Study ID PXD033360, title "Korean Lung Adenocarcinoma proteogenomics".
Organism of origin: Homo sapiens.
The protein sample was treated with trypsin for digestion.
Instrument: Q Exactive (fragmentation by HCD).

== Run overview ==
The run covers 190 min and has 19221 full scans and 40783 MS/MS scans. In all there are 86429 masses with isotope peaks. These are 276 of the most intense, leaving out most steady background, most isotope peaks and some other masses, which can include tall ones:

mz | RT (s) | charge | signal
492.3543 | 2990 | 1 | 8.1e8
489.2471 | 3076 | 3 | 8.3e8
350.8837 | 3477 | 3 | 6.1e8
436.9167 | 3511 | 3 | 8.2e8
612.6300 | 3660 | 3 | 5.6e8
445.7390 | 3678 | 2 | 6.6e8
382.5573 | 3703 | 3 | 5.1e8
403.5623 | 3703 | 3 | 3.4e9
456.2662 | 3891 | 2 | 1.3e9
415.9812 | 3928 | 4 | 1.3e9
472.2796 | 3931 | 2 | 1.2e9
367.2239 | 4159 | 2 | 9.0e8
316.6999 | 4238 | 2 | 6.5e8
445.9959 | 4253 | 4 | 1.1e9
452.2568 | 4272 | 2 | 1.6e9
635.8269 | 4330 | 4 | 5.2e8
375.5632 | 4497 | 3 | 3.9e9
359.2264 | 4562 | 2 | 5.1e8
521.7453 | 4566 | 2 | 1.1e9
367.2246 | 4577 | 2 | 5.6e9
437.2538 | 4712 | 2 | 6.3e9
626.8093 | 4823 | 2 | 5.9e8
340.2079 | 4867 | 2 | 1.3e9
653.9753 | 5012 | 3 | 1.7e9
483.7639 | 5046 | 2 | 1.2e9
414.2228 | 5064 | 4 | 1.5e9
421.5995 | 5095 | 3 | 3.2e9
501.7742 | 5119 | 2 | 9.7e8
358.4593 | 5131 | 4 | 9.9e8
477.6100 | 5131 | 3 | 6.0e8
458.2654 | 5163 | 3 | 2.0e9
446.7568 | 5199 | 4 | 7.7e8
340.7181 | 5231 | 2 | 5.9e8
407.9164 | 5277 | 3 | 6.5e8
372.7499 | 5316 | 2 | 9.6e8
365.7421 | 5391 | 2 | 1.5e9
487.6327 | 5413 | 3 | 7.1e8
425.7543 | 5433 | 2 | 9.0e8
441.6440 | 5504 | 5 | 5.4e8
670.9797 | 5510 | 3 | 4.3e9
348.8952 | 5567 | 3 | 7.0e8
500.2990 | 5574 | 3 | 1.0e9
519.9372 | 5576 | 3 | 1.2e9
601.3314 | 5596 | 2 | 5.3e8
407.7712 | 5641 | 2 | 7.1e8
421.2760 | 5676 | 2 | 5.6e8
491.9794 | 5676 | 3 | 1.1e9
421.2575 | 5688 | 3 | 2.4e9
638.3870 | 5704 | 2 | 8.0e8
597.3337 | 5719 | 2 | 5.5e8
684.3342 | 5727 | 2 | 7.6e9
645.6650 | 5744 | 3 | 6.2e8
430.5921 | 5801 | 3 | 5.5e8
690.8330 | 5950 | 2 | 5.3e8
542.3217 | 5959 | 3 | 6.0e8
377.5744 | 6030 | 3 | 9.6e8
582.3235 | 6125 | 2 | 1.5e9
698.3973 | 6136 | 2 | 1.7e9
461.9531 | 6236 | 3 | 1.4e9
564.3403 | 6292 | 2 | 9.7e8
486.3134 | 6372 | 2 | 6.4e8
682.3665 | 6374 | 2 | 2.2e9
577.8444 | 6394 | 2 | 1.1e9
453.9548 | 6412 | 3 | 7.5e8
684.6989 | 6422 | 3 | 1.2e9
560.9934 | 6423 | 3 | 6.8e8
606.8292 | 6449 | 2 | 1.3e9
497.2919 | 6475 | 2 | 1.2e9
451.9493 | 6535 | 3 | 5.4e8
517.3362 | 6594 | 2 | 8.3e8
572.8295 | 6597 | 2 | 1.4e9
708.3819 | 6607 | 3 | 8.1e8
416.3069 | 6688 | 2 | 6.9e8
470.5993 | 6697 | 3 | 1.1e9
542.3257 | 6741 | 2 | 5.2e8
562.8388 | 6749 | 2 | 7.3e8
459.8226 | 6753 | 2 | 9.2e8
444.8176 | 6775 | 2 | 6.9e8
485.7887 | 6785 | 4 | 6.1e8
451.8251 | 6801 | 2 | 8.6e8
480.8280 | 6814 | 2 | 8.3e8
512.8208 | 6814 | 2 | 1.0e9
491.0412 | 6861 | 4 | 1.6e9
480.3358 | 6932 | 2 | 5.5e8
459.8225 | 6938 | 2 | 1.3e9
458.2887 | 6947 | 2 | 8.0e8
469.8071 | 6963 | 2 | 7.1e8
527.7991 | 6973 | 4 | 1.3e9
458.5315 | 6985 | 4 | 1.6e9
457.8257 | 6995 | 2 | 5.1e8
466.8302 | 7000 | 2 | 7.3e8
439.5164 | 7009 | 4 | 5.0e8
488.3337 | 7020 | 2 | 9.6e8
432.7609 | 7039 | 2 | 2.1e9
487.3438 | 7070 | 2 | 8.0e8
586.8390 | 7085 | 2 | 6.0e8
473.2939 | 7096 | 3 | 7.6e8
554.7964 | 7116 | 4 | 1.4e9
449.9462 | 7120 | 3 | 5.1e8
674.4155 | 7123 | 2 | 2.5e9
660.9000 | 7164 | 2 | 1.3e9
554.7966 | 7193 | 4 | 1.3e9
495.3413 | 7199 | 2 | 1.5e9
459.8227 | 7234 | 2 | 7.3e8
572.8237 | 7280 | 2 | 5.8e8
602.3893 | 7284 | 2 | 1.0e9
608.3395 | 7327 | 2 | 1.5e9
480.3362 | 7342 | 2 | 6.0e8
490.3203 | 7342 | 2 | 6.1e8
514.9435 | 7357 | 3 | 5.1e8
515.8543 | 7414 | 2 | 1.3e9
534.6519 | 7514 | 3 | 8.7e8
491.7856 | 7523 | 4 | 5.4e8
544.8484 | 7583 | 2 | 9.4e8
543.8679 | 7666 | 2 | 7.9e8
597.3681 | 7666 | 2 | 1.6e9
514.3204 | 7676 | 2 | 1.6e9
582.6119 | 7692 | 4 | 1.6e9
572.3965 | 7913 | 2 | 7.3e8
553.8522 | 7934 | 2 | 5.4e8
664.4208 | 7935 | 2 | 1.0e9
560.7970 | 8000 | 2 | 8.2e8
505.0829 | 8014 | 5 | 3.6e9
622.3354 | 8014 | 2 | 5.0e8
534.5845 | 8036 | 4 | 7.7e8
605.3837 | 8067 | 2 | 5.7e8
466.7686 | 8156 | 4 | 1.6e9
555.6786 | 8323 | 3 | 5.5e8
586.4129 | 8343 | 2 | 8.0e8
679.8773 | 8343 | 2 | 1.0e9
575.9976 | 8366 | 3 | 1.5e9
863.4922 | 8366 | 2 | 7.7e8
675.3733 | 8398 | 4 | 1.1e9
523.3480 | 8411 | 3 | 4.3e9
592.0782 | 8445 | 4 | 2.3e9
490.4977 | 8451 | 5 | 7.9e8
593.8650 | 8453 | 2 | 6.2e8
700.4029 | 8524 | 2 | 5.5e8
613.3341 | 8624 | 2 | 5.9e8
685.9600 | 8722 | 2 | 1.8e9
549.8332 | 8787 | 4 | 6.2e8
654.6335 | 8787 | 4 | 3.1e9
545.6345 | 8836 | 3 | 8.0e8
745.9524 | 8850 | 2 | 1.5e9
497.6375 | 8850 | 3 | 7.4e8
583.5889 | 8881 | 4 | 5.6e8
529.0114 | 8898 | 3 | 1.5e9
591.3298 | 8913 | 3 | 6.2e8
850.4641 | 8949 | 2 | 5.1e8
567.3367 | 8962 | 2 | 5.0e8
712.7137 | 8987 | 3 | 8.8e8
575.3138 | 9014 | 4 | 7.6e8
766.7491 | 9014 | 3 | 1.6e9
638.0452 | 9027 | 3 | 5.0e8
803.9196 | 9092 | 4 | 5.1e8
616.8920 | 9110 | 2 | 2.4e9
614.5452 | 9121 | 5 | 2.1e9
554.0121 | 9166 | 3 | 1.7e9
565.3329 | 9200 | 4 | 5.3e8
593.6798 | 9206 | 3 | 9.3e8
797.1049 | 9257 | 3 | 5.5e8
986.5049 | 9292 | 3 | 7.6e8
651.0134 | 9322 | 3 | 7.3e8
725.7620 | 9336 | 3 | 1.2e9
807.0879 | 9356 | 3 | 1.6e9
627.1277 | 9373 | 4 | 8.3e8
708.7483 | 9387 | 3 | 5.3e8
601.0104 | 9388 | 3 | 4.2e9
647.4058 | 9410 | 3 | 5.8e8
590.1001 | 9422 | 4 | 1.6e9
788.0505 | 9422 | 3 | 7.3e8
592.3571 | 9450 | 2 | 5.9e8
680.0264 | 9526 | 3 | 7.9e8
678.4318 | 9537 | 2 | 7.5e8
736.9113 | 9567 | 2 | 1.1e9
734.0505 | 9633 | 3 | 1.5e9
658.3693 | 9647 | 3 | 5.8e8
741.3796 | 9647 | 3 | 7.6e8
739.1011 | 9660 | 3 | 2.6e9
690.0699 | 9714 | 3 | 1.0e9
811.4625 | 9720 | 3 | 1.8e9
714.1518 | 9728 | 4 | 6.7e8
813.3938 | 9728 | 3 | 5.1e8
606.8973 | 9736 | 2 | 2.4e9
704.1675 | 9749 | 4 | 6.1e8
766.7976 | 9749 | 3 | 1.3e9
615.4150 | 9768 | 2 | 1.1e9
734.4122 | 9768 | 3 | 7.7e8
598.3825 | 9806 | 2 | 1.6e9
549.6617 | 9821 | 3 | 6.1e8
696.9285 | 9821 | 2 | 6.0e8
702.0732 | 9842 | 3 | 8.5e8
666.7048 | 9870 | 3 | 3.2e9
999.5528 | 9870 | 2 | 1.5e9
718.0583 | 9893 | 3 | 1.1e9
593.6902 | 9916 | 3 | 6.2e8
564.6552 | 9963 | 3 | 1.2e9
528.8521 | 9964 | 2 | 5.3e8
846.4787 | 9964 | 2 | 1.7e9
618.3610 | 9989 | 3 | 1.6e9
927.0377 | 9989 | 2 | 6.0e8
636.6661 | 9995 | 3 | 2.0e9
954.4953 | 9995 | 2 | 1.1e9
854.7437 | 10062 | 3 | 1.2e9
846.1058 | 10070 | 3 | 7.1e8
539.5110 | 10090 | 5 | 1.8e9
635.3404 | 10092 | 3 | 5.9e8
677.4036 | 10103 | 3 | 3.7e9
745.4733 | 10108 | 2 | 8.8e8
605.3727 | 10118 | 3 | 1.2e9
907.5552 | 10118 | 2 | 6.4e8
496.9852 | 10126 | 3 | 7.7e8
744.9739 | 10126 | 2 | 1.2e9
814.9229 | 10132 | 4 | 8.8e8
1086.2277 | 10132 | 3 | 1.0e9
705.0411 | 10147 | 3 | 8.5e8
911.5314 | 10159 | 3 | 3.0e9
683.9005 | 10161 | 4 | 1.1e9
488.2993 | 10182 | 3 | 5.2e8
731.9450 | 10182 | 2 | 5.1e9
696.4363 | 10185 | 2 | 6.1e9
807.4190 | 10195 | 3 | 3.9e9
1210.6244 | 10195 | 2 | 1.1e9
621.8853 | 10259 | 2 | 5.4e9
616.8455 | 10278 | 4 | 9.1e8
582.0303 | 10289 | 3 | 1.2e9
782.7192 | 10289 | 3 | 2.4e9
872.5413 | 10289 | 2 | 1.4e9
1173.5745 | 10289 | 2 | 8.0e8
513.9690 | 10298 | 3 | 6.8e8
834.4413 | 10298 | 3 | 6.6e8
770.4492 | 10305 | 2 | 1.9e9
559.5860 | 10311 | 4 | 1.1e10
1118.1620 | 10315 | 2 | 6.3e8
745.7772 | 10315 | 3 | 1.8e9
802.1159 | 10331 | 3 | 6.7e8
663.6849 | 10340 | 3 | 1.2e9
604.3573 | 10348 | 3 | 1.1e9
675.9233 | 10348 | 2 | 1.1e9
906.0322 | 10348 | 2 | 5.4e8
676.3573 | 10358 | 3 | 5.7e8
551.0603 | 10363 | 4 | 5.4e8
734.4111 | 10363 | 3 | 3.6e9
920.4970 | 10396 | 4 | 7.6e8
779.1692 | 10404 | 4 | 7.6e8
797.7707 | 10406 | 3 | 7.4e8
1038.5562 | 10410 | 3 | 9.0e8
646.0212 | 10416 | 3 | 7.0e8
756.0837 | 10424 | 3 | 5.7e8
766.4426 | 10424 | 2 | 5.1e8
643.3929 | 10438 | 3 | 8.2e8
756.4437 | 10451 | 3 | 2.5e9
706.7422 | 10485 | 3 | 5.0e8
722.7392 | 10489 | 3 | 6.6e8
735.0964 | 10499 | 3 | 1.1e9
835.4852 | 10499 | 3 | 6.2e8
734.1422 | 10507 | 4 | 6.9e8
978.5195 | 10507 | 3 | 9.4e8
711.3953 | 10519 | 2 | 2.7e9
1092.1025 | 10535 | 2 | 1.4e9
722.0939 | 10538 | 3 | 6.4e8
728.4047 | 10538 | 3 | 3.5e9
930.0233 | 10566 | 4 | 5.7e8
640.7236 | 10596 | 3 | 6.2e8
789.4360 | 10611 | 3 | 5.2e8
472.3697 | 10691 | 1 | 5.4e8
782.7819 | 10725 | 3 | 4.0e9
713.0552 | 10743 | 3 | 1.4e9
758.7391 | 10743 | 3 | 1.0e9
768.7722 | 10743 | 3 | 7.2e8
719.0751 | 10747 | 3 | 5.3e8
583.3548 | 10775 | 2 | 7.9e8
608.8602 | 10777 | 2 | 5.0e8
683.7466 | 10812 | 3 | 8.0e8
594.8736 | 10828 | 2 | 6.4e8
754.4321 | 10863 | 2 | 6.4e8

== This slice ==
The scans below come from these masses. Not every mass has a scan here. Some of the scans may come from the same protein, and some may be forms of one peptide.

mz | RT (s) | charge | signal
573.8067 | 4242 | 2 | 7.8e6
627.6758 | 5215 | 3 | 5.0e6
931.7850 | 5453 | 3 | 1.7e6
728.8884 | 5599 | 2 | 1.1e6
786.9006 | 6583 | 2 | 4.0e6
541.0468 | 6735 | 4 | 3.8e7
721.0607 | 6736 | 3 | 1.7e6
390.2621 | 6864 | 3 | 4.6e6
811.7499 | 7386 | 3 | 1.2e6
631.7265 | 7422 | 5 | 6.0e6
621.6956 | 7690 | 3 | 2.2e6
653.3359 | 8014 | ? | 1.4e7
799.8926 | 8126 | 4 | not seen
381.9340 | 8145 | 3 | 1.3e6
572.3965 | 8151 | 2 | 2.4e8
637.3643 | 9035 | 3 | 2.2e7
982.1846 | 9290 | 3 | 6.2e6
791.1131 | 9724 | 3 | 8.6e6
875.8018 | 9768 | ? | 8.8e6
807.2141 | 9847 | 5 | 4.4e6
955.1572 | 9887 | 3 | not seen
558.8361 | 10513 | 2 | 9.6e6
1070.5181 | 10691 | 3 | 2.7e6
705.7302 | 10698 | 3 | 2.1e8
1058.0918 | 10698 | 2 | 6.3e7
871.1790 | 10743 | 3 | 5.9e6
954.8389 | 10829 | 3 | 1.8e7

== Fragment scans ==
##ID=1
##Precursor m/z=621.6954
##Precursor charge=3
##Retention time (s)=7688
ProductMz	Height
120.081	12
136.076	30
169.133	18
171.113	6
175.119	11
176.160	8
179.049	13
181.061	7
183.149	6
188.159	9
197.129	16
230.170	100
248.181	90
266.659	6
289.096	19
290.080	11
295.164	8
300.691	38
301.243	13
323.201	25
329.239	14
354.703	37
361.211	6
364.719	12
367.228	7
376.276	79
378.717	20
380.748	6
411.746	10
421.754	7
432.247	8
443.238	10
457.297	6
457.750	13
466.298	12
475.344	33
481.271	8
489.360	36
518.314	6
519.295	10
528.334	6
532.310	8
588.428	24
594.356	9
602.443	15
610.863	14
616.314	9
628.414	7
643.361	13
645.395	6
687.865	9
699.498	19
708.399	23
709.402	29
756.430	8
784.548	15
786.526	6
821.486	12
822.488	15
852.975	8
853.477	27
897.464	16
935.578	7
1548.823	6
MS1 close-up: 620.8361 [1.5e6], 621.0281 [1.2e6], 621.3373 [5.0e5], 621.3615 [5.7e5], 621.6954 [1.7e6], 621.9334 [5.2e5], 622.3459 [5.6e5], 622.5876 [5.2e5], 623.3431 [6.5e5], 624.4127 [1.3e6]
Fragment assignments: imm(Y) (136.076); tag ion (230.170); a(1) (301.243); b(1) (329.239); y(1) (376.276); b(2) (457.297); b(6)(2+) (457.750); y(6)-18(2+) (466.298); y(2) (489.360); b(3) (528.334); y(3) (602.443); y(8)(2+) (610.863); b(4) (643.361); b(10)(2+) (687.865); y(4) (699.498); y(5) (786.526); b(6)-17 (897.464)
Peptide call: [+229.1629]-VQADRDYSPLLK[+229.1629]
Probability: 99%
Source protein: RUN domain-containing protein 1 (RUNDC1, Q96C34)

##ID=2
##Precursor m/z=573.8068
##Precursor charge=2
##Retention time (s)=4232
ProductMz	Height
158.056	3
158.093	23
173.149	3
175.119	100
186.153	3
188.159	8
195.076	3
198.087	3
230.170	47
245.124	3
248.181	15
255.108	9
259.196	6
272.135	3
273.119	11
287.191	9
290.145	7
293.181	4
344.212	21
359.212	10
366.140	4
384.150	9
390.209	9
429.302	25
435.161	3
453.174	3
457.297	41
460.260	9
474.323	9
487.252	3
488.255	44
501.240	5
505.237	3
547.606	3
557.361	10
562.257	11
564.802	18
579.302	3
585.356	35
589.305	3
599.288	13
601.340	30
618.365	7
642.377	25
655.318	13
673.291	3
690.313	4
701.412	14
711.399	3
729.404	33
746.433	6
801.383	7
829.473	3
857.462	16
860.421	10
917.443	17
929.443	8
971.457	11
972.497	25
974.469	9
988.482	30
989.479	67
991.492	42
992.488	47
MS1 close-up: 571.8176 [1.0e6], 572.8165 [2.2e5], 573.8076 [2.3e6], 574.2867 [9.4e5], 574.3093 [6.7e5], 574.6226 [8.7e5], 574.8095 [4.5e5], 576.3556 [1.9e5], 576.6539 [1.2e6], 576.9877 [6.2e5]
Fragment assignments: no assignments
Peptide call: unassigned

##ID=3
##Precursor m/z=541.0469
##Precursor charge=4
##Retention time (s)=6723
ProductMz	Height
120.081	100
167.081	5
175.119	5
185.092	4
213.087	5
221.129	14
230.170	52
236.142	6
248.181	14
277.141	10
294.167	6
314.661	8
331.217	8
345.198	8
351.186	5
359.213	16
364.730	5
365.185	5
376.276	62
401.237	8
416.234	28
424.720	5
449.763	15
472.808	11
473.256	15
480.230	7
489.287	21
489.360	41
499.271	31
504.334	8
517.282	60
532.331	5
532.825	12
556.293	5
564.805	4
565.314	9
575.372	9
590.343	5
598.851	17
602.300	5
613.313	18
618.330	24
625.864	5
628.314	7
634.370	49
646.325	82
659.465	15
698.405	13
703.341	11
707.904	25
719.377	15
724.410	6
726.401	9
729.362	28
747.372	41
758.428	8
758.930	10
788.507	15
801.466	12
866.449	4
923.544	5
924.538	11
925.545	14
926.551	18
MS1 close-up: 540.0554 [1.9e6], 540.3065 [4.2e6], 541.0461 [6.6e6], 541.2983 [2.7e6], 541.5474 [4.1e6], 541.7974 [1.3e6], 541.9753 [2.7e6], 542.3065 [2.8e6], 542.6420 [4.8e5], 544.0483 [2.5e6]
Fragment assignments: imm(F) (120.081); tag ion (230.170); int(HR) (294.167); a(1) (331.217); b(1) (359.213); y(1) (376.276); b(2) (416.234); y(6)(2+) (472.808); int(ADHR) (480.230); a(3) (489.287); y(2) (489.360); b(3)-18 (499.271); b(3) (517.282); y(7)-18(2+) (532.331); y(7)-17(2+) (532.825); y(8)-17(2+) (590.343); y(8)(2+) (598.851); a(4) (618.330); b(4)-18 (628.314); y(9)(2+) (634.370); b(4) (646.325); y(4) (659.465); y(10)(2+) (707.904); a(5) (719.377); b(5)-18 (729.362); b(5) (747.372); y(11)(2+) (758.428); y(11)(2+) 13C (758.930); y(5) (788.507)
Peptide call: [+229.1629]-EGTETFADHREGILK[+229.1629]
Probability: 99%
Source protein: Talin-1 (TLN1, Q9Y490)
Probable co-eluting peptide: [+229.1629]-DPNGLPPEAQK[+229.1629], 3+, precursor 541.98. Ions: y(2) (504.334); b(3) (556.293); y(3) (575.372); b(4) (613.313); b(5) (726.401); y(5) (801.466)

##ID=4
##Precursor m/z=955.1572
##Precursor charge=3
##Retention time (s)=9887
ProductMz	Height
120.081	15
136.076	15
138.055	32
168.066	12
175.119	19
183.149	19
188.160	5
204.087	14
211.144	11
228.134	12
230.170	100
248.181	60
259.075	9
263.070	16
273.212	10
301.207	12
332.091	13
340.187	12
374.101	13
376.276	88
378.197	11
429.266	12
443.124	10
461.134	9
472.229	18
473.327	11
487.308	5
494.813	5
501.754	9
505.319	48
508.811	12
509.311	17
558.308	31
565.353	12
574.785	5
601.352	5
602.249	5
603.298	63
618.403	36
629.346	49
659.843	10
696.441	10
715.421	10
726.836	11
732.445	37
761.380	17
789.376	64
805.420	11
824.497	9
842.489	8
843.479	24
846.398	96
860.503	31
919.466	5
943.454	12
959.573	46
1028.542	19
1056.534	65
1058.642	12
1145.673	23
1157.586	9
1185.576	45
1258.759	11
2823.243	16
Fragment assignments: int(PL-28) (183.149); int(PL) (211.144); int(VQ) (228.134); tag ion (230.170); int(M[+15.9949]D) (263.070); a(1) (273.212); b(1) (301.207); int(PLE) (340.187); y(1) (376.276); b(2) (429.266); y(2)-18 (487.308); y(2) (505.319); b(3) (558.308); a(4) (601.352); int(PLEM[+15.9949]D) (602.249); y(3) (618.403); b(4) (629.346); y(4)-17 (715.421); y(4) (732.445); a(5) (761.380); b(5) (789.376); y(5)-18 (842.489); y(5)-17 (843.479); b(6) (846.398); y(5) (860.503); b(7) (943.454); y(6) (959.573); a(8) (1028.542); b(8) (1056.534); y(7) (1058.642); y(8) (1145.673); a(9) (1157.586); b(9) (1185.576); y(9) (1258.759)
Peptide call: [+229.1629]-AQEAC[+57.0215]GPLEM[+15.9949]DSALSVVQNLEK[+229.1629]
Probability: 99%
Source protein: Talin-1 (TLN1, Q9Y490)

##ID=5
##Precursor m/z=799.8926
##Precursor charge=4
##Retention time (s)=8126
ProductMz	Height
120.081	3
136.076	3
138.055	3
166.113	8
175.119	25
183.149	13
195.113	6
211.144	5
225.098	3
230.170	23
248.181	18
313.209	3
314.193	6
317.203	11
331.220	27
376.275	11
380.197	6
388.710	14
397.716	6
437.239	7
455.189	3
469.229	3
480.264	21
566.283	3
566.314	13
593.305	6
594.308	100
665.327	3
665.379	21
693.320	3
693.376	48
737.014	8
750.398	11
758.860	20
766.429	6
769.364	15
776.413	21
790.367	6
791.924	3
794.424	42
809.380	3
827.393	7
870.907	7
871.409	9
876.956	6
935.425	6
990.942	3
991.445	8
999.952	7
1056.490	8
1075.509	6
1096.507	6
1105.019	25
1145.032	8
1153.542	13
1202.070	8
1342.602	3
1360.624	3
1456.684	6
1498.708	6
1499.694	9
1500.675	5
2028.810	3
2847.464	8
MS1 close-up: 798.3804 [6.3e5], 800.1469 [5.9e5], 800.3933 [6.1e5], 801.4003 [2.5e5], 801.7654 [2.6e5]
Fragment assignments: imm(Y) (136.076); y(2)(2+) (166.113); y(1) (175.119); int(PI-28) (183.149); int(PP) (195.113); int(PI) (211.144); int(SH) (225.098); tag ion (230.170); y(2)-18 (313.209); y(2)-17 (314.193); b(1) (317.203); y(2) (331.220); int(PPIE) (437.239); int(YYQ) (455.189); int(PIEE) (469.229); b(2) (480.264); int(PPIEE) (566.283); a(3) (566.314); b(3) (594.308); a(4) (665.379); int(PIEESH) (693.320); b(4) (693.376); y(17)(3+) (737.014); y(11)(2+) (758.860); a(5) (766.429); y(18)(3+) (769.364); b(5)-18 (776.413); b(5) (794.424); y(12)(2+) (827.393); y(13)(2+) (870.907); y(13)(2+) 13C (871.409); y(14)(2+) (935.425); y(15)-18(2+) (990.942); y(15)(2+) (999.952); y(16)(2+) (1056.490); y(17)-17(2+) (1096.507); y(17)(2+) (1105.019); y(18)-17(2+) (1145.032); y(18)(2+) (1153.542); y(19)(2+) (1202.070); y(11)-18 (1498.708); y(11)-17 (1499.694)
Peptide call: [+229.1629]-SYNVTPPPIEESHPYYQEIYNDRR
Probability: 99%
Source protein: Bisphosphoglycerate mutase (BPGM, P07738)

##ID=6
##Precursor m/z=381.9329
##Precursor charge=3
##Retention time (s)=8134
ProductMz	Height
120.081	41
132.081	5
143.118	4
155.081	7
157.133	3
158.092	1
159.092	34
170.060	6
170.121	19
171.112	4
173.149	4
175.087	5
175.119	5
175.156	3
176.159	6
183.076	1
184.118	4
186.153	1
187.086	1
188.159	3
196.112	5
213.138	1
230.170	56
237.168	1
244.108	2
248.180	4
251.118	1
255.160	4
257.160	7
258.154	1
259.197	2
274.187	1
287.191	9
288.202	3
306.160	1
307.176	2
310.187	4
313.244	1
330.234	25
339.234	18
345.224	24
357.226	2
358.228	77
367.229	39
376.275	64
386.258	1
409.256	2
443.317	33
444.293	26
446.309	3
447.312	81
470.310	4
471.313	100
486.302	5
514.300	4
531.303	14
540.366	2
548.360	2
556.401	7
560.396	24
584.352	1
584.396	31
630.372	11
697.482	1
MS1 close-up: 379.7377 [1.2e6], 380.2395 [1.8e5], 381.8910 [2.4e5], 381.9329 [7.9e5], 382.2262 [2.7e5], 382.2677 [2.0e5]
Fragment assignments: tag ion (230.170); a(1) (259.197); b(1) (287.191); a(2) (330.234); b(2) (358.228); y(1) (376.275); a(3) (443.317); y(2) (447.312); b(3) (471.313); a(4) (556.401); y(3) (560.396); b(4) (584.396); b(5) (697.482)
Peptide call: [+229.1629]-GAIILAK[+229.1629]
Probability: 98%
Source protein: Small ribosomal subunit protein uS5 (RPS2, P15880)

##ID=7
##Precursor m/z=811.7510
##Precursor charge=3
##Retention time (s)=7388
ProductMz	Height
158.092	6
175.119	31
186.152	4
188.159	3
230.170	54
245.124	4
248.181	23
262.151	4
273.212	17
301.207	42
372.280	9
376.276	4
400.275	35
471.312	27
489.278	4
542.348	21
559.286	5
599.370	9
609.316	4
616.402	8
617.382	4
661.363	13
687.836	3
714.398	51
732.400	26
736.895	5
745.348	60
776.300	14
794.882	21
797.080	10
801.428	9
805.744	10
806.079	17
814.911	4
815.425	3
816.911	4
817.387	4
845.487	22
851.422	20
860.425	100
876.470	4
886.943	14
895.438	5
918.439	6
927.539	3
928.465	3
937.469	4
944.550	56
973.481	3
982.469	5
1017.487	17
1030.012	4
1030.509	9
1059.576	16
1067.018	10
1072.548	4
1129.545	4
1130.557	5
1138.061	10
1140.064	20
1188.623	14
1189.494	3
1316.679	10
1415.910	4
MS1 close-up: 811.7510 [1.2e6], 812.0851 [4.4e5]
Fragment assignments: y(1)-17 (158.092); y(1) (175.119); tag ion (230.170); y(2)-17 (245.124); y(2) (262.151); a(1) (273.212); b(1) (301.207); a(2) (372.280); b(2) (400.275); b(3) (471.312); y(4) (489.278); b(4) (542.348); b(9)(2+) (559.286); b(5) (599.370); y(6) (661.363); b(11)(2+) (687.836); b(6) (714.398); y(7) (732.400); y(13)(2+) (736.895); b(12)(2+) (745.348); b(13)(2+) (794.882); b(7) (801.428); precursor-18(3+) (805.744); precursor-17(3+) (806.079); y(14)(2+) (816.911); y(8) (845.487); b(14)(2+) (851.422); y(15)(2+) (860.425); b(15)(2+) (886.943); b(16)-18(2+) (928.465); b(16)(2+) (937.469); y(9) (944.550); y(19)(2+) (1017.487); b(18)(2+) (1030.012); y(10) (1059.576); y(20)(2+) (1067.018); y(11) (1188.623); y(12) (1316.679)
Peptide call: [+229.1629]-AVAAGN[+0.9840]SC[+57.0215]RQEDVIATANLSR
Probability: 99%
Source protein: Talin-1 (TLN1, Q9Y490) (or a close relative)

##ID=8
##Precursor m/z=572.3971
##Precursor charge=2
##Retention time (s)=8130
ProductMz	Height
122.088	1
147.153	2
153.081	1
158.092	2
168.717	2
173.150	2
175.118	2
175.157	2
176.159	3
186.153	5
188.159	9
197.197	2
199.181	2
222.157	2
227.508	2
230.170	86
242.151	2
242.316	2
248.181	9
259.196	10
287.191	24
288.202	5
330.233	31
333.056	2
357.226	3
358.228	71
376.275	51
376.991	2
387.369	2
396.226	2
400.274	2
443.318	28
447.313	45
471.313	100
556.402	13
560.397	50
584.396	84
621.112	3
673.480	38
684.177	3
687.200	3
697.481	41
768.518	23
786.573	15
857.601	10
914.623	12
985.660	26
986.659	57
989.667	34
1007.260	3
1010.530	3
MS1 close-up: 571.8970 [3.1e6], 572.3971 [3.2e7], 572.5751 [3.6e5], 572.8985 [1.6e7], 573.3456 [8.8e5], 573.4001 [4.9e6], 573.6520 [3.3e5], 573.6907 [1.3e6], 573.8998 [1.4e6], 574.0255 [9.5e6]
The same neutral mass as scan 6, at another charge and at about the same time. The peaks in common include that scan's b(1), b(2), b(3), b(4), b(5), y(1), y(2) and y(3).
Fragment assignments: tag ion (230.170); a(1) (259.196); b(1) (287.191); a(2) (330.233); b(2) (358.228); y(1) (376.275); a(3) (443.318); y(2) (447.313); b(3) (471.313); a(4) (556.402); y(3) (560.397); b(4) (584.396); y(4) (673.480); b(5) (697.481); b(6) (768.518); y(6) (857.601)
Peptide call: [+229.1629]-GAIILAK[+229.1629]
Probability: 99%
Source protein: Small ribosomal subunit protein uS5 (RPS2, P15880)

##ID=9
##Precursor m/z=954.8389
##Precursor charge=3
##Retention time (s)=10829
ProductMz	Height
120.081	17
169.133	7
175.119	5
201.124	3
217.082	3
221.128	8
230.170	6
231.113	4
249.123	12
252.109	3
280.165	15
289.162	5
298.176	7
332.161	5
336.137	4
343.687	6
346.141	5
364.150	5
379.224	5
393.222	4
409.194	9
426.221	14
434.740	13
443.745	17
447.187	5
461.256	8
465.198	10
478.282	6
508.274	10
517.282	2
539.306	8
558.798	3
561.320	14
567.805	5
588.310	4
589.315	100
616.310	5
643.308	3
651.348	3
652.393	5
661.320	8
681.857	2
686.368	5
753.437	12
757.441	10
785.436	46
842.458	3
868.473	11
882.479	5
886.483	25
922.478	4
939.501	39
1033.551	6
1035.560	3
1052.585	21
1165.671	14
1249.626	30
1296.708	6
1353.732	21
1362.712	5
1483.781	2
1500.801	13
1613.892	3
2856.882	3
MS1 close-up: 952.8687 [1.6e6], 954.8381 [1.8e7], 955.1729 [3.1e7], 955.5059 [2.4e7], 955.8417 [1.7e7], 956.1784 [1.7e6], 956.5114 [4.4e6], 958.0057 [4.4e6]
Fragment assignments: imm(F) (120.081); y(1) (175.119); int(VT) (201.124); int(TD) (217.082); int(TF-28) (221.128); tag ion (230.170); int(TF-18) (231.113); int(TF) (249.123); int(HN) (252.109); int(PVT-18) (280.165); y(2) (289.162); int(PVT) (298.176); int(FGM) (336.137); int(FTD-18) (346.141); int(FTD) (364.150); y(3)-17 (409.194); y(3) (426.221); b(3) (461.256); int(TFTD) (465.198); y(4) (539.306); a(4) (561.320); b(4) (589.315); y(5) (652.393); int(PVTFTD) (661.320); b(5) (686.368); y(6) (753.437); a(6) (757.441); b(6) (785.436); b(7)-18 (868.473); y(7) (882.479); b(7) (886.483); y(8)-17 (922.478); y(8) (939.501); b(8) (1033.551); y(9)-17 (1035.560); y(9) (1052.585); y(10) (1165.671); b(10) (1249.626); y(11) (1296.708); y(12) (1353.732); b(11) (1362.712); y(13)-17 (1483.781); y(13) (1500.801); y(14) (1613.892)
Peptide call: [+229.1629]-SSGQPVTFTDIFGMLIGETLIHNR
Probability: 99%
Source protein: Cytosolic phospholipase A2 (PLA2G4A, P47712)

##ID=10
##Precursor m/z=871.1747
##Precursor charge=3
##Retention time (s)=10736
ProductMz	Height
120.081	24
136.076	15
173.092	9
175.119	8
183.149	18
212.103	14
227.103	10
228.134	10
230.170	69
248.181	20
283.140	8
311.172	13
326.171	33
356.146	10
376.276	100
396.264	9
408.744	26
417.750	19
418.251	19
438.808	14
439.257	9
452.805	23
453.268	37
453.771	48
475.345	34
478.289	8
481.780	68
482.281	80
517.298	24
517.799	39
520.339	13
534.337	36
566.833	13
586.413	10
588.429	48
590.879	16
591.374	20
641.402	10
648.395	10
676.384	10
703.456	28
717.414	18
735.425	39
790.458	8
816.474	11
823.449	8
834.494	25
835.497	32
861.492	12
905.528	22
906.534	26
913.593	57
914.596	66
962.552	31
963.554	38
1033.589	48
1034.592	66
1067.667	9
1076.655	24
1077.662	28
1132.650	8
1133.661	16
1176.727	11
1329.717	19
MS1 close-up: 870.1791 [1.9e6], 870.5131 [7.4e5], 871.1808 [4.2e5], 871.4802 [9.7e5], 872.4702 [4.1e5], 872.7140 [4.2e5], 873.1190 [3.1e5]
Fragment assignments: imm(F) (120.081); imm(Y) (136.076); y(1) (175.119); tag ion (230.170); b(3)(2+) (396.264); b(4)(2+) (452.805); b(5)(2+) (534.337); b(6)(2+) (590.879); b(7)(2+) (641.402); y(7) (790.458); y(8) (861.492); b(5) (1067.667); y(12) (1329.717)
Peptide call: [+229.1629]-GK[+229.1629]FIYITPEELAAVANFIR with an M+1 precursor
Probability: 80%
Source protein: DDRGK domain-containing protein 1 (DDRGK1, Q96HY6), if the peptide is right

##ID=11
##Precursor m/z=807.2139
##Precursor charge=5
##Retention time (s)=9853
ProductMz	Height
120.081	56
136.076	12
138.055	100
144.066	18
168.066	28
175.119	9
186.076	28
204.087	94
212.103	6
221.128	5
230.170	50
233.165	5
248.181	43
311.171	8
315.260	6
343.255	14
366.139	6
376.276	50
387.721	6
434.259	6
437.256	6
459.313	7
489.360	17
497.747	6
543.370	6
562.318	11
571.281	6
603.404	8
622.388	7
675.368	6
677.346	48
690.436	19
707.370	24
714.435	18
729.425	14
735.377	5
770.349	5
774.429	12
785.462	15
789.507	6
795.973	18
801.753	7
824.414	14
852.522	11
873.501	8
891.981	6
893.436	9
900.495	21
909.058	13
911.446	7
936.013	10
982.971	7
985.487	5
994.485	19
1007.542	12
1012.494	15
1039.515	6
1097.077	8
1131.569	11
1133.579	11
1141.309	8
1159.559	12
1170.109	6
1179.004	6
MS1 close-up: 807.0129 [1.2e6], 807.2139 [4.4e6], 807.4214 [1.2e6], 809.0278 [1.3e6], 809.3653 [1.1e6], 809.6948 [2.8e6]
Fragment assignments: imm(F) (120.081); tag ion (230.170); y(1) (376.276); b(2) (434.259); y(2) (489.360); b(3) (562.318); y(3) (603.404); y(9)(2+) (622.388); b(4) (677.346); y(4) (690.436); y(5) (789.507); b(5) (824.414); y(14)-17(2+) (891.981); b(6)-18 (893.436); y(14)(2+) (900.495); b(6) (911.446); y(15)(2+) (936.013); b(7)-18 (994.485); b(7) (1012.494); a(8) (1131.569); b(8) (1159.559)
Peptide call: [+229.1629]-FGQDFSTFLEAGVEM[+15.9949]AGQAPSQEDRAQVVSNLK[+229.1629] with an M+1 precursor
Probability: 98%
Source protein: Talin-1 (TLN1, Q9Y490)

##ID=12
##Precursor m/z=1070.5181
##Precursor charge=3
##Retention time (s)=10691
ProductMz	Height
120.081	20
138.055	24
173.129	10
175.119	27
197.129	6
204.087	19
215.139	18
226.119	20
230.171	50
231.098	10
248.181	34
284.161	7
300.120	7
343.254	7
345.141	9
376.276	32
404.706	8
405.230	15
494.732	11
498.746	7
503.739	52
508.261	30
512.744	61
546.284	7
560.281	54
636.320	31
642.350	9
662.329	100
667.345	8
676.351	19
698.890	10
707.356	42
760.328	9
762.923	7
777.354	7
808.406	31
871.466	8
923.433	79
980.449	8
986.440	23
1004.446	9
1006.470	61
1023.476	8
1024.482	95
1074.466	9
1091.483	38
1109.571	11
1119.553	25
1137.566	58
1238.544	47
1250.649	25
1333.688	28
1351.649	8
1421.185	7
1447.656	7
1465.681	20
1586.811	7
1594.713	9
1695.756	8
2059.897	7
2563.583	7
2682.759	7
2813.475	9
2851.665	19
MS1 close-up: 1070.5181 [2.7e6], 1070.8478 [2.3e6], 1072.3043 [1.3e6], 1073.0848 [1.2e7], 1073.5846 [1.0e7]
Fragment assignments: imm(F) (120.081); y(1) (175.119); int(TI-18) (197.129); int(TI) (215.139); tag ion (230.171); int(TE) (231.098); int(TEN) (345.141); y(3) (405.230); b(2) (508.261); b(3) (636.320); y(6) (662.329); b(4) (707.356); y(7)-17 (760.328); y(7) (777.354); b(5) (808.406); b(6) (923.433); y(18)(2+) (980.449); y(10)-64 (1004.446); b(7)-18 (1006.470); b(7) (1024.482); y(11)-64 (1091.483); a(8) (1109.571); b(8)-18 (1119.553); b(8) (1137.566); y(12)-64 (1238.544); b(9) (1250.649); b(10)-18 (1333.688); y(25)(2+) (1351.649); y(14)-64 (1465.681); y(15)-64 (1594.713)
Peptide call: [+229.1629]-YDQATDTILTVTENIFSSM[+15.9949]GDAGEMVR
Probability: 90%
Source protein: Talin-1 (TLN1, Q9Y490)

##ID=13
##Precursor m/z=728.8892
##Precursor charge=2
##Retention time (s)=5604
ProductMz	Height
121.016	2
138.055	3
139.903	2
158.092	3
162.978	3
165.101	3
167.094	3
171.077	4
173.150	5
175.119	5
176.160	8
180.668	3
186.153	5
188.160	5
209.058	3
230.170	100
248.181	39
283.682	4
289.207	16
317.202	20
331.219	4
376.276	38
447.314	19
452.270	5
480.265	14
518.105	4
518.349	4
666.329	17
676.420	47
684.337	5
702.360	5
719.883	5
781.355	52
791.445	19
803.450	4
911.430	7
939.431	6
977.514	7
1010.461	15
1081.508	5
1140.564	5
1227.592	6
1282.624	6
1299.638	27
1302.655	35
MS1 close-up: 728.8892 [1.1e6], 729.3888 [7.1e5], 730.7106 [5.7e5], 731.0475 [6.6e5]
Fragment assignments: tag ion (230.170); a(1) (289.207); b(1) (317.202); y(1) (376.276); y(2) (447.314); a(2) (452.270); b(2) (480.265); y(3) (518.349); b(4) (666.329); y(5) (676.420); precursor-18(2+) (719.883); b(5) (781.355); y(6) (791.445); a(7) (911.430); b(7) (939.431); y(8) (977.514); b(8) (1010.461); b(9) (1081.508); y(9) (1140.564)
Peptide call: [+229.1629]-SYGEDGTAAK[+229.1629]
Probability: 99%
Source protein: Midasin (MDN1, Q9NU22)

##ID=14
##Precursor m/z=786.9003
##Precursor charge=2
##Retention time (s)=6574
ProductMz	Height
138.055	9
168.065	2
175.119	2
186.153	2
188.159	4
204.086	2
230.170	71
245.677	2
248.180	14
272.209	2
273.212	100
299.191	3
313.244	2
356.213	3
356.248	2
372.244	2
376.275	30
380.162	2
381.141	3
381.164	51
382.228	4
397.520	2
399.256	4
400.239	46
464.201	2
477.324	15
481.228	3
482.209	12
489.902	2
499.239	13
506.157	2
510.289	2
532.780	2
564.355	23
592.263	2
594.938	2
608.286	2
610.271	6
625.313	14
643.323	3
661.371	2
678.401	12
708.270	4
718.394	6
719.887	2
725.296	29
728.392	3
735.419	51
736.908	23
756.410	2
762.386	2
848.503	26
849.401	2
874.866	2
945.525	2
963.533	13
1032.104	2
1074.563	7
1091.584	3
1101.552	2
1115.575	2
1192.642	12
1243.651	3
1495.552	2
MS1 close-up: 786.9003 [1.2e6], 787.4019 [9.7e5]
Fragment assignments: tag ion (230.170); y(1) (376.275); b(1) (381.164); b(2)-18 (464.201); y(2) (477.324); b(2) (482.209); y(3) (564.355); b(3)-18 (592.263); b(3) (610.271); y(4)-17 (661.371); y(4) (678.401); b(4)-17 (708.270); y(5)-17 (718.394); b(4) (725.296); y(5) (735.419); y(6) (848.503); y(7)-18 (945.525); y(7) (963.533); y(8)-17 (1074.563); y(8) (1091.584); y(9) (1192.642)
Peptide call: [+229.1629]-C[+47.9847]TQDLGNSTK[+229.1629]
Probability: 90%
Source protein: Talin-1 (TLN1, Q9Y490)

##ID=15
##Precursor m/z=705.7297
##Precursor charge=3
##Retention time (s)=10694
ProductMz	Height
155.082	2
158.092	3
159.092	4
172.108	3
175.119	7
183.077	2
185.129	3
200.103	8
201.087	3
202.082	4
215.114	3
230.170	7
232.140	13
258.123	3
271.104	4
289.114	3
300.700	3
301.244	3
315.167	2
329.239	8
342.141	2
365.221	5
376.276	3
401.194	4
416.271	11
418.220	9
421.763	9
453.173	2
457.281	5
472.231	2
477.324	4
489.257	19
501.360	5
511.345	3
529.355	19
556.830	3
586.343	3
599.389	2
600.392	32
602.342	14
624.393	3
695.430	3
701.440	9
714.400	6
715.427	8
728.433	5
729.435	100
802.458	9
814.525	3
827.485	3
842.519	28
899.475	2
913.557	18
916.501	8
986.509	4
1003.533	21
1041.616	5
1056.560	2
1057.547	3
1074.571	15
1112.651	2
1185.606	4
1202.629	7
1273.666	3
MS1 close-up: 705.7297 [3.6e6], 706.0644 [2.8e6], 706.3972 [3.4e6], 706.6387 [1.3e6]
Fragment assignments: y(1)-17 (158.092); imm(W) (159.092); int(AQ-28) (172.108); y(1) (175.119); int(AE-18) (183.077); int(IA) (185.129); int(AQ) (200.103); int(AE) (201.087); int(SN) (202.082); y(2)-17 (215.114); tag ion (230.170); y(2) (232.140); int(AW) (258.123); int(SNS-18) (271.104); int(SNS) (289.114); a(1) (301.244); int(NSL) (315.167); b(1) (329.239); y(3)-17 (401.194); b(2) (416.271); y(3) (418.220); y(4)-17 (472.231); y(4) (489.257); a(3) (501.360); b(3)-18 (511.345); b(3) (529.355); b(4) (600.392); y(5) (602.342); a(5) (701.440); y(6) (715.427); b(5) (729.435); y(7) (802.458); a(6) (814.525); b(6) (842.519); y(8)-17 (899.475); b(7) (913.557); y(8) (916.501); y(9)-17 (986.509); y(9) (1003.533); b(8) (1041.616); y(10)-18 (1056.560); y(10)-17 (1057.547); y(10) (1074.571); b(9) (1112.651); y(11)-17 (1185.606); y(11) (1202.629); y(12) (1273.666)
Peptide call: [+229.1629]-VSIAELAQASNSLIAWGR
Probability: 99%
Source protein: DDRGK domain-containing protein 1 (DDRGK1, Q96HY6)

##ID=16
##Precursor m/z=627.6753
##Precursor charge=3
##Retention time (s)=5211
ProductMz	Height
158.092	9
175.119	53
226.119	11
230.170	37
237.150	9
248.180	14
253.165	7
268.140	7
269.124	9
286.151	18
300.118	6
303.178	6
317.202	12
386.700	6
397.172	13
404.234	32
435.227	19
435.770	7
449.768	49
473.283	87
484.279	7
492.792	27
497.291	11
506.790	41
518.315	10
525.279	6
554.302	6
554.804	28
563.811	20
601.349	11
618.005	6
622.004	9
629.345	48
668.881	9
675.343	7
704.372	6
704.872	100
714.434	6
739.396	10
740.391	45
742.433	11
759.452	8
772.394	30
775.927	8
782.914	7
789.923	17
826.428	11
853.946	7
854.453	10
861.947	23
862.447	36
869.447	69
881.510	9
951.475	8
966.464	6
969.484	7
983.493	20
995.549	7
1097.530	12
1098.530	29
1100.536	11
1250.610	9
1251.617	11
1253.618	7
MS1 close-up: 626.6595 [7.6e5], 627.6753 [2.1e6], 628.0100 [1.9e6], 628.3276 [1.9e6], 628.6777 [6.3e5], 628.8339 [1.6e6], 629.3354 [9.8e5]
Fragment assignments: y(1)-17 (158.092); y(1) (175.119); int(PQ) (226.119); tag ion (230.170); y(2)-17 (286.151); int(PSD) (300.118); y(2) (303.178); b(1) (317.202); y(7)(2+) (386.700); int(PPSD) (397.172); b(2) (404.234); y(8)(2+) (435.227); b(6)(2+) (449.768); y(4) (473.283); b(7)(2+) (506.790); a(4) (601.349); precursor-17(3+) (622.004); b(4) (629.345); y(6) (675.343); b(11)(2+) (704.872); a(5) (714.434); y(13)(2+) (739.396); b(12)(2+) (740.391); b(5) (742.433); y(7) (772.394); y(14)(2+) (782.914); b(13)(2+) (789.923); b(14)(2+) (853.946); b(14)(2+) 13C (854.453); y(8) (869.447); b(6)-17 (881.510); y(9)-17 (966.464); y(9) (983.493); b(7)-17 (995.549)
Peptide call: [+229.1629]-SSPQIRNPPSDAVQR
Probability: 99%
Source protein: Peripheral plasma membrane protein CASK (CASK, O14936)

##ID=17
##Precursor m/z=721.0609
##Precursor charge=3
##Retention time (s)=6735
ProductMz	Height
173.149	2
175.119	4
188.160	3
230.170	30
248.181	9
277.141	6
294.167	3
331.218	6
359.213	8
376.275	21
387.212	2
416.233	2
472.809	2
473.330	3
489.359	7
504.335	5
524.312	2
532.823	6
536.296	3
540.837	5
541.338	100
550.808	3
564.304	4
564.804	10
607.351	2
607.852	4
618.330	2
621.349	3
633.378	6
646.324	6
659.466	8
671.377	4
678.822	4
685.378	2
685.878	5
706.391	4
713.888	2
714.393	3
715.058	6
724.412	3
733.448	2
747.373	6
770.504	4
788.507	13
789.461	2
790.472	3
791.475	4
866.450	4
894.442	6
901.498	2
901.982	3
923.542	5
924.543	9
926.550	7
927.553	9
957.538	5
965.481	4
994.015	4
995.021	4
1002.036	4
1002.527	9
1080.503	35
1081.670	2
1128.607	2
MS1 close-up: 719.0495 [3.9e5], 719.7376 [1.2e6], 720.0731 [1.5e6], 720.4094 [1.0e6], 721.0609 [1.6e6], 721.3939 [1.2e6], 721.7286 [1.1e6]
Same neutral mass as scan 3, at another charge and at about the same time. The peaks in common include scan 3's b(2), b(4), b(5), y(1), y(2), y(4), y(5) and y(6)(2+).
Fragment assignments: tag ion (230.170); int(HR) (294.167); a(1) (331.218); b(1) (359.213); y(1) (376.275); b(2) (416.233); y(6)(2+) (472.809); y(2) (489.359); y(7)-17(2+) (532.823); y(7)(2+) (541.338); a(4) (618.330); b(4) (646.324); y(4) (659.466); b(10)-17(2+) (678.822); precursor-18(3+) (715.058); b(5) (747.373); y(5)-18 (770.504); y(5) (788.507); a(6) (866.450); b(6) (894.442); y(14)(2+) (901.982); b(7) (965.481); b(8) (1080.503); y(7) (1081.670)
Peptide call: [+229.1629]-EGTETFADHREGILK[+229.1629]
Probability: 99%
Source protein: Talin-1 (TLN1, Q9Y490)

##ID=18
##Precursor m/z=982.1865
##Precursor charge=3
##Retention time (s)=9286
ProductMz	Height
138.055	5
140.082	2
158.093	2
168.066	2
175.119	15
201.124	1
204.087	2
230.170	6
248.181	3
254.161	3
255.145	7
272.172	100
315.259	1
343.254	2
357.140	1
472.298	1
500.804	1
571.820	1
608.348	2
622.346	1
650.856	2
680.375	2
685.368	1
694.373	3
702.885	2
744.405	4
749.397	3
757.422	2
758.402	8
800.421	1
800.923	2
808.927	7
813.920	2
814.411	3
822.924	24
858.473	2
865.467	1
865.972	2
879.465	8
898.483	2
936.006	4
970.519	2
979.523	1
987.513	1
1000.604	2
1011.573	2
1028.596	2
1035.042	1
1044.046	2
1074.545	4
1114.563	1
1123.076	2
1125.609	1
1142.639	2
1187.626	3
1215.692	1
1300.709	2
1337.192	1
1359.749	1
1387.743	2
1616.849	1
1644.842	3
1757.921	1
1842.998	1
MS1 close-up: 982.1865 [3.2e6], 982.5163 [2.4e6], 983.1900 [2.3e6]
Fragment assignments: y(1)-17 (158.093); y(1) (175.119); int(LS) (201.124); tag ion (230.170); y(2)-18 (254.161); y(2)-17 (255.145); y(2) (272.172); a(1) (315.259); b(1) (343.254); b(2) (472.298); b(8)(2+) (571.820); b(9)(2+) (622.346); b(10)(2+) (650.856); b(11)-18(2+) (685.368); b(11)(2+) (694.373); b(12)-18(2+) (749.397); y(7) (757.422); b(12)(2+) (758.402); b(13)-18(2+) (813.920); b(13)-17(2+) (814.411); b(13)(2+) (822.924); b(14)(2+) (879.465); b(6)-17 (898.483); b(15)(2+) (936.006); b(16)-18(2+) (970.519); b(16)(2+) (979.523); y(9) (987.513); a(7) (1000.604); b(7)-17 (1011.573); b(7) (1028.596); b(17)-18(2+) (1035.042); b(17)(2+) (1044.046); y(10) (1074.545); b(19)-17(2+) (1114.563); b(19)(2+) (1123.076); b(8)-17 (1125.609); b(8) (1142.639); y(11) (1187.626); b(10) (1300.709); b(23)(2+) (1337.192); a(11) (1359.749); b(11) (1387.743); a(13) (1616.849); b(13) (1644.842); b(14) (1757.921)
Peptide call: [+229.1629]-IERETGINTGSQELLSETGISLDPR
Probability: 99%
Source protein: Inhibitor of nuclear factor kappa-B kinase subunit alpha (CHUK, O15111)

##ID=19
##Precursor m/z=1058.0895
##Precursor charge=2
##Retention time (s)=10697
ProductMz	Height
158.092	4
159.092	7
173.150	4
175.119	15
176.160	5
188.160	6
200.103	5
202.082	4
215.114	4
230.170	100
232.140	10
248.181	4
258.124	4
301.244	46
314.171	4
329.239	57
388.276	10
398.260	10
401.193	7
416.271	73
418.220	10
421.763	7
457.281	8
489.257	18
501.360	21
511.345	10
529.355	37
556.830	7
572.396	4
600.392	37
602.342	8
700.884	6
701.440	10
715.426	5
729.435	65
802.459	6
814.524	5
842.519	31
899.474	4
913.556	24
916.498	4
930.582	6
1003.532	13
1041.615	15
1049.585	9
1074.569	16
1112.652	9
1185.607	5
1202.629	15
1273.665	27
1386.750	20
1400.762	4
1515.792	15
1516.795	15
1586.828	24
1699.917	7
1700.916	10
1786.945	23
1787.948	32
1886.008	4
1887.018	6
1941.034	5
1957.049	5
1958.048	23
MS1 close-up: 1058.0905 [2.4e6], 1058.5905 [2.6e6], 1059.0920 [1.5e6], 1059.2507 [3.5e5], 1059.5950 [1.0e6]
Same neutral mass as scan 15, in a different charge state and at about the same time. Recurring here: scan 15's y(5), y(6), y(7), y(8), y(9), y(10), y(11) and y(12).
Fragment assignments: y(1)-17 (158.092); imm(W) (159.092); y(1) (175.119); int(AQ) (200.103); int(SN) (202.082); y(2)-17 (215.114); tag ion (230.170); y(2) (232.140); int(AW) (258.124); a(1) (301.244); int(IAE) (314.171); b(1) (329.239); a(2) (388.276); b(2)-18 (398.260); y(3)-17 (401.193); b(2) (416.271); y(3) (418.220); y(4) (489.257); a(3) (501.360); b(3)-18 (511.345); b(3) (529.355); a(4) (572.396); b(4) (600.392); y(5) (602.342); a(5) (701.440); y(6) (715.426); b(5) (729.435); y(7) (802.459); a(6) (814.524); b(6) (842.519); y(8)-17 (899.474); b(7) (913.556); y(8) (916.498); y(9) (1003.532); b(8) (1041.615); precursor-17(2+) (1049.585); y(10) (1074.569); b(9) (1112.652); y(11)-17 (1185.607); y(11) (1202.629); y(12) (1273.665); y(13) (1386.750); b(12) (1400.762); y(14) (1515.792); y(14) 13C (1516.795); y(15) (1586.828); y(16) (1699.917); y(16) 13C (1700.916); y(17) (1786.945); y(17) 13C (1787.948)
Peptide call: [+229.1629]-VSIAELAQASNSLIAWGR
Probability: 99%
Source protein: DDRGK domain-containing protein 1 (DDRGK1, Q96HY6)

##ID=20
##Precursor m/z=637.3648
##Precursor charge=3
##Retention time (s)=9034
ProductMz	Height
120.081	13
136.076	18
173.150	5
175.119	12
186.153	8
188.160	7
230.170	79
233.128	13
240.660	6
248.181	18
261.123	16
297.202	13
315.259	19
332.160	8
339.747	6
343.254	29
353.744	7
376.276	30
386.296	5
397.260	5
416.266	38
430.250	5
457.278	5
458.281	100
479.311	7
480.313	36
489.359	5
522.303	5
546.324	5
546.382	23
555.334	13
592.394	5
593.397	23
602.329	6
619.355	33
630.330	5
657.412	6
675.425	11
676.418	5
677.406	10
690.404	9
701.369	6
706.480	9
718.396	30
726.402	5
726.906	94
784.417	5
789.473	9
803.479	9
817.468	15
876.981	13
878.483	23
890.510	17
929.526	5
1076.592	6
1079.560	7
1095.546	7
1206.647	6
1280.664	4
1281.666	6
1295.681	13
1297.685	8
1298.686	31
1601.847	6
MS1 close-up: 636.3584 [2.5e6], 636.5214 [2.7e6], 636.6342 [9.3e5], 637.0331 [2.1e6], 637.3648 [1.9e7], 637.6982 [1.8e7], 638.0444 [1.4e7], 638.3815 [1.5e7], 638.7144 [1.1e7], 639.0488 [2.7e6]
Fragment assignments: imm(F) (120.081); imm(Y) (136.076); tag ion (230.170); int(PY-28) (233.128); int(PY) (261.123); a(1) (315.259); b(1) (343.254); y(1) (376.276); y(5)(2+) (416.266); b(2) (458.281); y(2) (489.359); y(3) (546.382); b(3) (555.334); y(4)-18 (657.412); y(4) (675.425); a(4) (690.404); b(4) (718.396); y(10)(2+) (726.906); y(11)(2+) (784.417); a(5) (789.473); b(5) (817.468); y(6)-17 (929.526); y(7)-17 (1076.592); b(7) (1079.560)
Peptide call: [+229.1629]-IDPYVFDREGLK[+229.1629]
Probability: 99%
Source protein: Cytosolic phospholipase A2 (PLA2G4A, P47712)
Probable co-eluting peptide: [+229.1629]-IHLISTQSAIPYALR, 3+, precursor 638.04. Ions: y(1) (175.119); b(2) (480.313); y(4) (522.303); b(3) (593.397); y(5) (619.355); b(4) (706.480); y(7) (803.479); y(8) (890.510); y(11) (1206.647)

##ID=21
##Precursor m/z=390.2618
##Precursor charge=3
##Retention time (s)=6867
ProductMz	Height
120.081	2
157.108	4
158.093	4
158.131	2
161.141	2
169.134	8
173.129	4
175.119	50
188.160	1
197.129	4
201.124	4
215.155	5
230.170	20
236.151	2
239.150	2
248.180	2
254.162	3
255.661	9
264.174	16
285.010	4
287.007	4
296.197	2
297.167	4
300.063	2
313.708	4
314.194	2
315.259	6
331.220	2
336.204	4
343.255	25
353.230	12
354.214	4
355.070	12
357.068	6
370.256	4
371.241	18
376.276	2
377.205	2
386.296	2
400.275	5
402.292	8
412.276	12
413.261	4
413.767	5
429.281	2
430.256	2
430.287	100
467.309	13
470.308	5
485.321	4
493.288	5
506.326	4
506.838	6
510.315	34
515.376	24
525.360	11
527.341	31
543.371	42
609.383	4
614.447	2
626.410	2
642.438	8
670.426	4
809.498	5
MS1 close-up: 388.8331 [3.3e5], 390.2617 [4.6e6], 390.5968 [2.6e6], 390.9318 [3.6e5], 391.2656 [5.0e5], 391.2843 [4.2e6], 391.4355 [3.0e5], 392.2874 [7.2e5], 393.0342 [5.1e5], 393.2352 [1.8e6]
Fragment assignments: y(1)-18 (157.108); y(1)-17 (158.093); int(VP-28) (169.134); int(SI-28) (173.129); y(1) (175.119); int(VP) (197.129); int(SI) (201.124); tag ion (230.170); y(4)-17(2+) (255.661); y(4)(2+) (264.174); int(VPV) (296.197); y(5)(2+) (313.708); y(2)-17 (314.194); a(1) (315.259); y(2) (331.220); b(1) (343.255); int(PVR) (353.230); a(2) (402.292); b(2)-18 (412.276); y(3)-17 (413.261); y(7)(2+) (413.767); b(2) (430.287); y(4)-17 (510.315); a(3) (515.376); b(3)-18 (525.360); y(4) (527.341); b(3) (543.371); y(5)-17 (609.383); a(4) (614.447); y(5) (626.410); b(4) (642.438); y(7)-17 (809.498)
Peptide call: [+229.1629]-LSIVPVRR
Probability: 99%
Source protein: Small ribosomal subunit protein uS5 (RPS2, P15880)

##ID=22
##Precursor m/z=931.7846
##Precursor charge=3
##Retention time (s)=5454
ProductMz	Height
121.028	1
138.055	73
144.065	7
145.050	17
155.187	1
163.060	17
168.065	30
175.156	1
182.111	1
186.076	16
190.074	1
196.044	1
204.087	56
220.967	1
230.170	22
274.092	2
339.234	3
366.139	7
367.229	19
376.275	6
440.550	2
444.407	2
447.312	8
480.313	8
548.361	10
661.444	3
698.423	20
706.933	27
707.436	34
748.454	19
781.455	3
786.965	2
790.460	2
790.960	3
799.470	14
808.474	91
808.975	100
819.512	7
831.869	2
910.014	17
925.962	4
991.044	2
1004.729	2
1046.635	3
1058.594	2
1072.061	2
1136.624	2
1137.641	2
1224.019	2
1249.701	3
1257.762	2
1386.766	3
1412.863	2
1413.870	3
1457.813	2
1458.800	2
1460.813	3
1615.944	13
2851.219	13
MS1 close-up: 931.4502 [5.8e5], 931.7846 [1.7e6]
Fragment assignments: HexNAc fragment oxonium (138.055); HexNAc fragment oxonium (144.065); HexNAc-2H2O oxonium (168.065); HexNAc-H2O oxonium (186.076); HexNAc oxonium (204.087); tag ion (230.170); a(1) (339.234); HexHexNAc oxonium (366.139); b(1) (367.229); y(1) (376.275); y(2) (447.312); b(2) (480.313); y(3) (548.361); y(4) (661.444); Y0(2+) (706.933); Y0(2+) 13C (707.436); Y1(2+) (808.474); Y1(2+) 13C (808.975); y(6) (819.512); Y2(2+) (910.014); Y3(2+) (991.044); y(8) (1046.635); Y4(2+) (1072.061); Y0 (1412.863); Y0 13C (1413.870); Y1 (1615.944)
Peptide call: [+229.1629]-HLN[+1378.4757]GTITAK[+229.1629] with an M+2 precursor
Probability: 90%
Source protein: CD109 antigen (CD109, Q6YHK3)

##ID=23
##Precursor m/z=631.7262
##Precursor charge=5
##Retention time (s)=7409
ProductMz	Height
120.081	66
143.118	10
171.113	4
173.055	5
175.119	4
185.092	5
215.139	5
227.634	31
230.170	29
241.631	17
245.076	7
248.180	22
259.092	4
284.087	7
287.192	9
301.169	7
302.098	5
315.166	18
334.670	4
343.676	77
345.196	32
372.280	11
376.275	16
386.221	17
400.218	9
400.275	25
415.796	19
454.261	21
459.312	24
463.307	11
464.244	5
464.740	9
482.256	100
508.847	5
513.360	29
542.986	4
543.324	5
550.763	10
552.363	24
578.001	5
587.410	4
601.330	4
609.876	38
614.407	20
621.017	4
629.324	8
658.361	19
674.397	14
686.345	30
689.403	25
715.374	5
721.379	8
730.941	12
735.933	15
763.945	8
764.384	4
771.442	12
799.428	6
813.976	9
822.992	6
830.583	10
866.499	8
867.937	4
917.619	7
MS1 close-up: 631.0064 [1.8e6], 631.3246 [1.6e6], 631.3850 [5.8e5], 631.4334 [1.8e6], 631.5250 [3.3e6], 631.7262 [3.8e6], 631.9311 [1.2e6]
Fragment assignments: imm(F) (120.081); int(GL-28) (143.118); int(GL) (171.113); int(GD) (173.055); int(SP) (185.092); tag ion (230.170); b(2)(2+) (241.631); int(DE) (245.076); int(EE) (259.092); int(EGD-18) (284.087); int(EGD) (302.098); b(3)(2+) (315.166); b(4)-18(2+) (334.670); b(4)(2+) (343.676); b(1) (345.196); y(1) (376.275); b(5)(2+) (400.218); y(3)(2+) (415.796); a(2) (454.261); y(4)(2+) (459.312); b(2)-18 (464.244); b(6)(2+) (464.740); b(2) (482.256); y(5)(2+) (508.847); b(8)(2+) (550.763); y(6)(2+) (552.363); a(3) (601.330); y(7)(2+) (609.876); b(3) (629.324); y(8)(2+) (674.397); b(4) (686.345); y(9)(2+) (730.941); b(5) (799.428); y(3) (830.583); y(4) (917.619)
Peptide call: [+229.1629]-DHFGLEGDEESTM[+15.9949]LEDSVSPK[+229.1629]K[+229.1629] with an M+1 precursor
Probability: 99%
Source protein: Talin-1 (TLN1, Q9Y490)

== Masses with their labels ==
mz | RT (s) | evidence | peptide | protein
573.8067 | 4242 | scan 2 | unlabelled | -
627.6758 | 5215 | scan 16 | [+229.1629]-SSPQIRNPPSDAVQR | CASK
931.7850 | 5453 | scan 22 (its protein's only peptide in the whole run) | [+229.1629]-HLN[+1378.4757]GTITAK[+229.1629] with an M+2 precursor | CD109 (rests on one peptide)
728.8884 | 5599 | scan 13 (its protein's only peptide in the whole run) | [+229.1629]-SYGEDGTAAK[+229.1629] | MDN1 (rests on one peptide)
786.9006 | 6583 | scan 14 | [+229.1629]-C[+47.9847]TQDLGNSTK[+229.1629] | TLN1
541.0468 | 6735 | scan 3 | [+229.1629]-EGTETFADHREGILK[+229.1629] | TLN1
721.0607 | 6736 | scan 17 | [+229.1629]-EGTETFADHREGILK[+229.1629] | TLN1
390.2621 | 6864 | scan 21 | [+229.1629]-LSIVPVRR | RPS2
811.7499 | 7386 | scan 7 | [+229.1629]-AVAAGN[+0.9840]SC[+57.0215]RQEDVIATANLSR | TLN1 (or a close relative)
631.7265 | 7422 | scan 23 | [+229.1629]-DHFGLEGDEESTM[+15.9949]LEDSVSPK[+229.1629]K[+229.1629] with an M+1 precursor | TLN1
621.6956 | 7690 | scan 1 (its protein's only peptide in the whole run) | [+229.1629]-VQADRDYSPLLK[+229.1629] | RUNDC1 (rests on one peptide)
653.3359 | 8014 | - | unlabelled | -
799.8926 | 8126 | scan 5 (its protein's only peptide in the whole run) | [+229.1629]-SYNVTPPPIEESHPYYQEIYNDRR | BPGM (rests on one peptide)
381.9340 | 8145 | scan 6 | [+229.1629]-GAIILAK[+229.1629] | RPS2
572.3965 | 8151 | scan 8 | [+229.1629]-GAIILAK[+229.1629] | RPS2
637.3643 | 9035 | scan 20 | [+229.1629]-IDPYVFDREGLK[+229.1629] | PLA2G4A
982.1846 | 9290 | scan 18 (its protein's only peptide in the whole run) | [+229.1629]-IERETGINTGSQELLSETGISLDPR | CHUK (rests on one peptide)
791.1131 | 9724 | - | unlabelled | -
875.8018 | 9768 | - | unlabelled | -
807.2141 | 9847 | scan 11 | [+229.1629]-FGQDFSTFLEAGVEM[+15.9949]AGQAPSQEDRAQVVSNLK[+229.1629] with an M+1 precursor | TLN1
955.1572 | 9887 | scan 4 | [+229.1629]-AQEAC[+57.0215]GPLEM[+15.9949]DSALSVVQNLEK[+229.1629] | TLN1
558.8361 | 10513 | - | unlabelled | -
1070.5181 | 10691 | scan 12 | [+229.1629]-YDQATDTILTVTENIFSSM[+15.9949]GDAGEMVR | TLN1
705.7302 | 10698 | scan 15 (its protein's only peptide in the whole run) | [+229.1629]-VSIAELAQASNSLIAWGR | DDRGK1 (rests on one peptide)
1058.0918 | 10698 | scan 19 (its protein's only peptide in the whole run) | [+229.1629]-VSIAELAQASNSLIAWGR | DDRGK1 (rests on one peptide)
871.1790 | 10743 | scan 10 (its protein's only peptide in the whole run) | [+229.1629]-GK[+229.1629]FIYITPEELAAVANFIR with an M+1 precursor (uncertain) | DDRGK1, if the peptide is right (rests on one peptide)
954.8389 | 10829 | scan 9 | [+229.1629]-SSGQPVTFTDIFGMLIGETLIHNR | PLA2G4A

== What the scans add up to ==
- Scans 3, 4, 7, 11, 12, 14, 17 and 23: 7 peptides of Talin-1 (TLN1, Q9Y490). These scans cover residues 407-428, 798-824, 1041-1062, 1087-1096, 1274-1306, 2007-2021 and 2189-2209 of its 2541 residues. 1 of the peptides could also come from a close relative.
- Scans 6, 8 and 21: 2 peptides of Small ribosomal subunit protein uS5 (RPS2, P15880). These scans cover residues 153-167 of its 293 residues.
- Scans 9 and 20: 2 peptides of Cytosolic phospholipase A2 (PLA2G4A, P47712). These scans cover residues 284-307 and 607-618 of its 749 residues.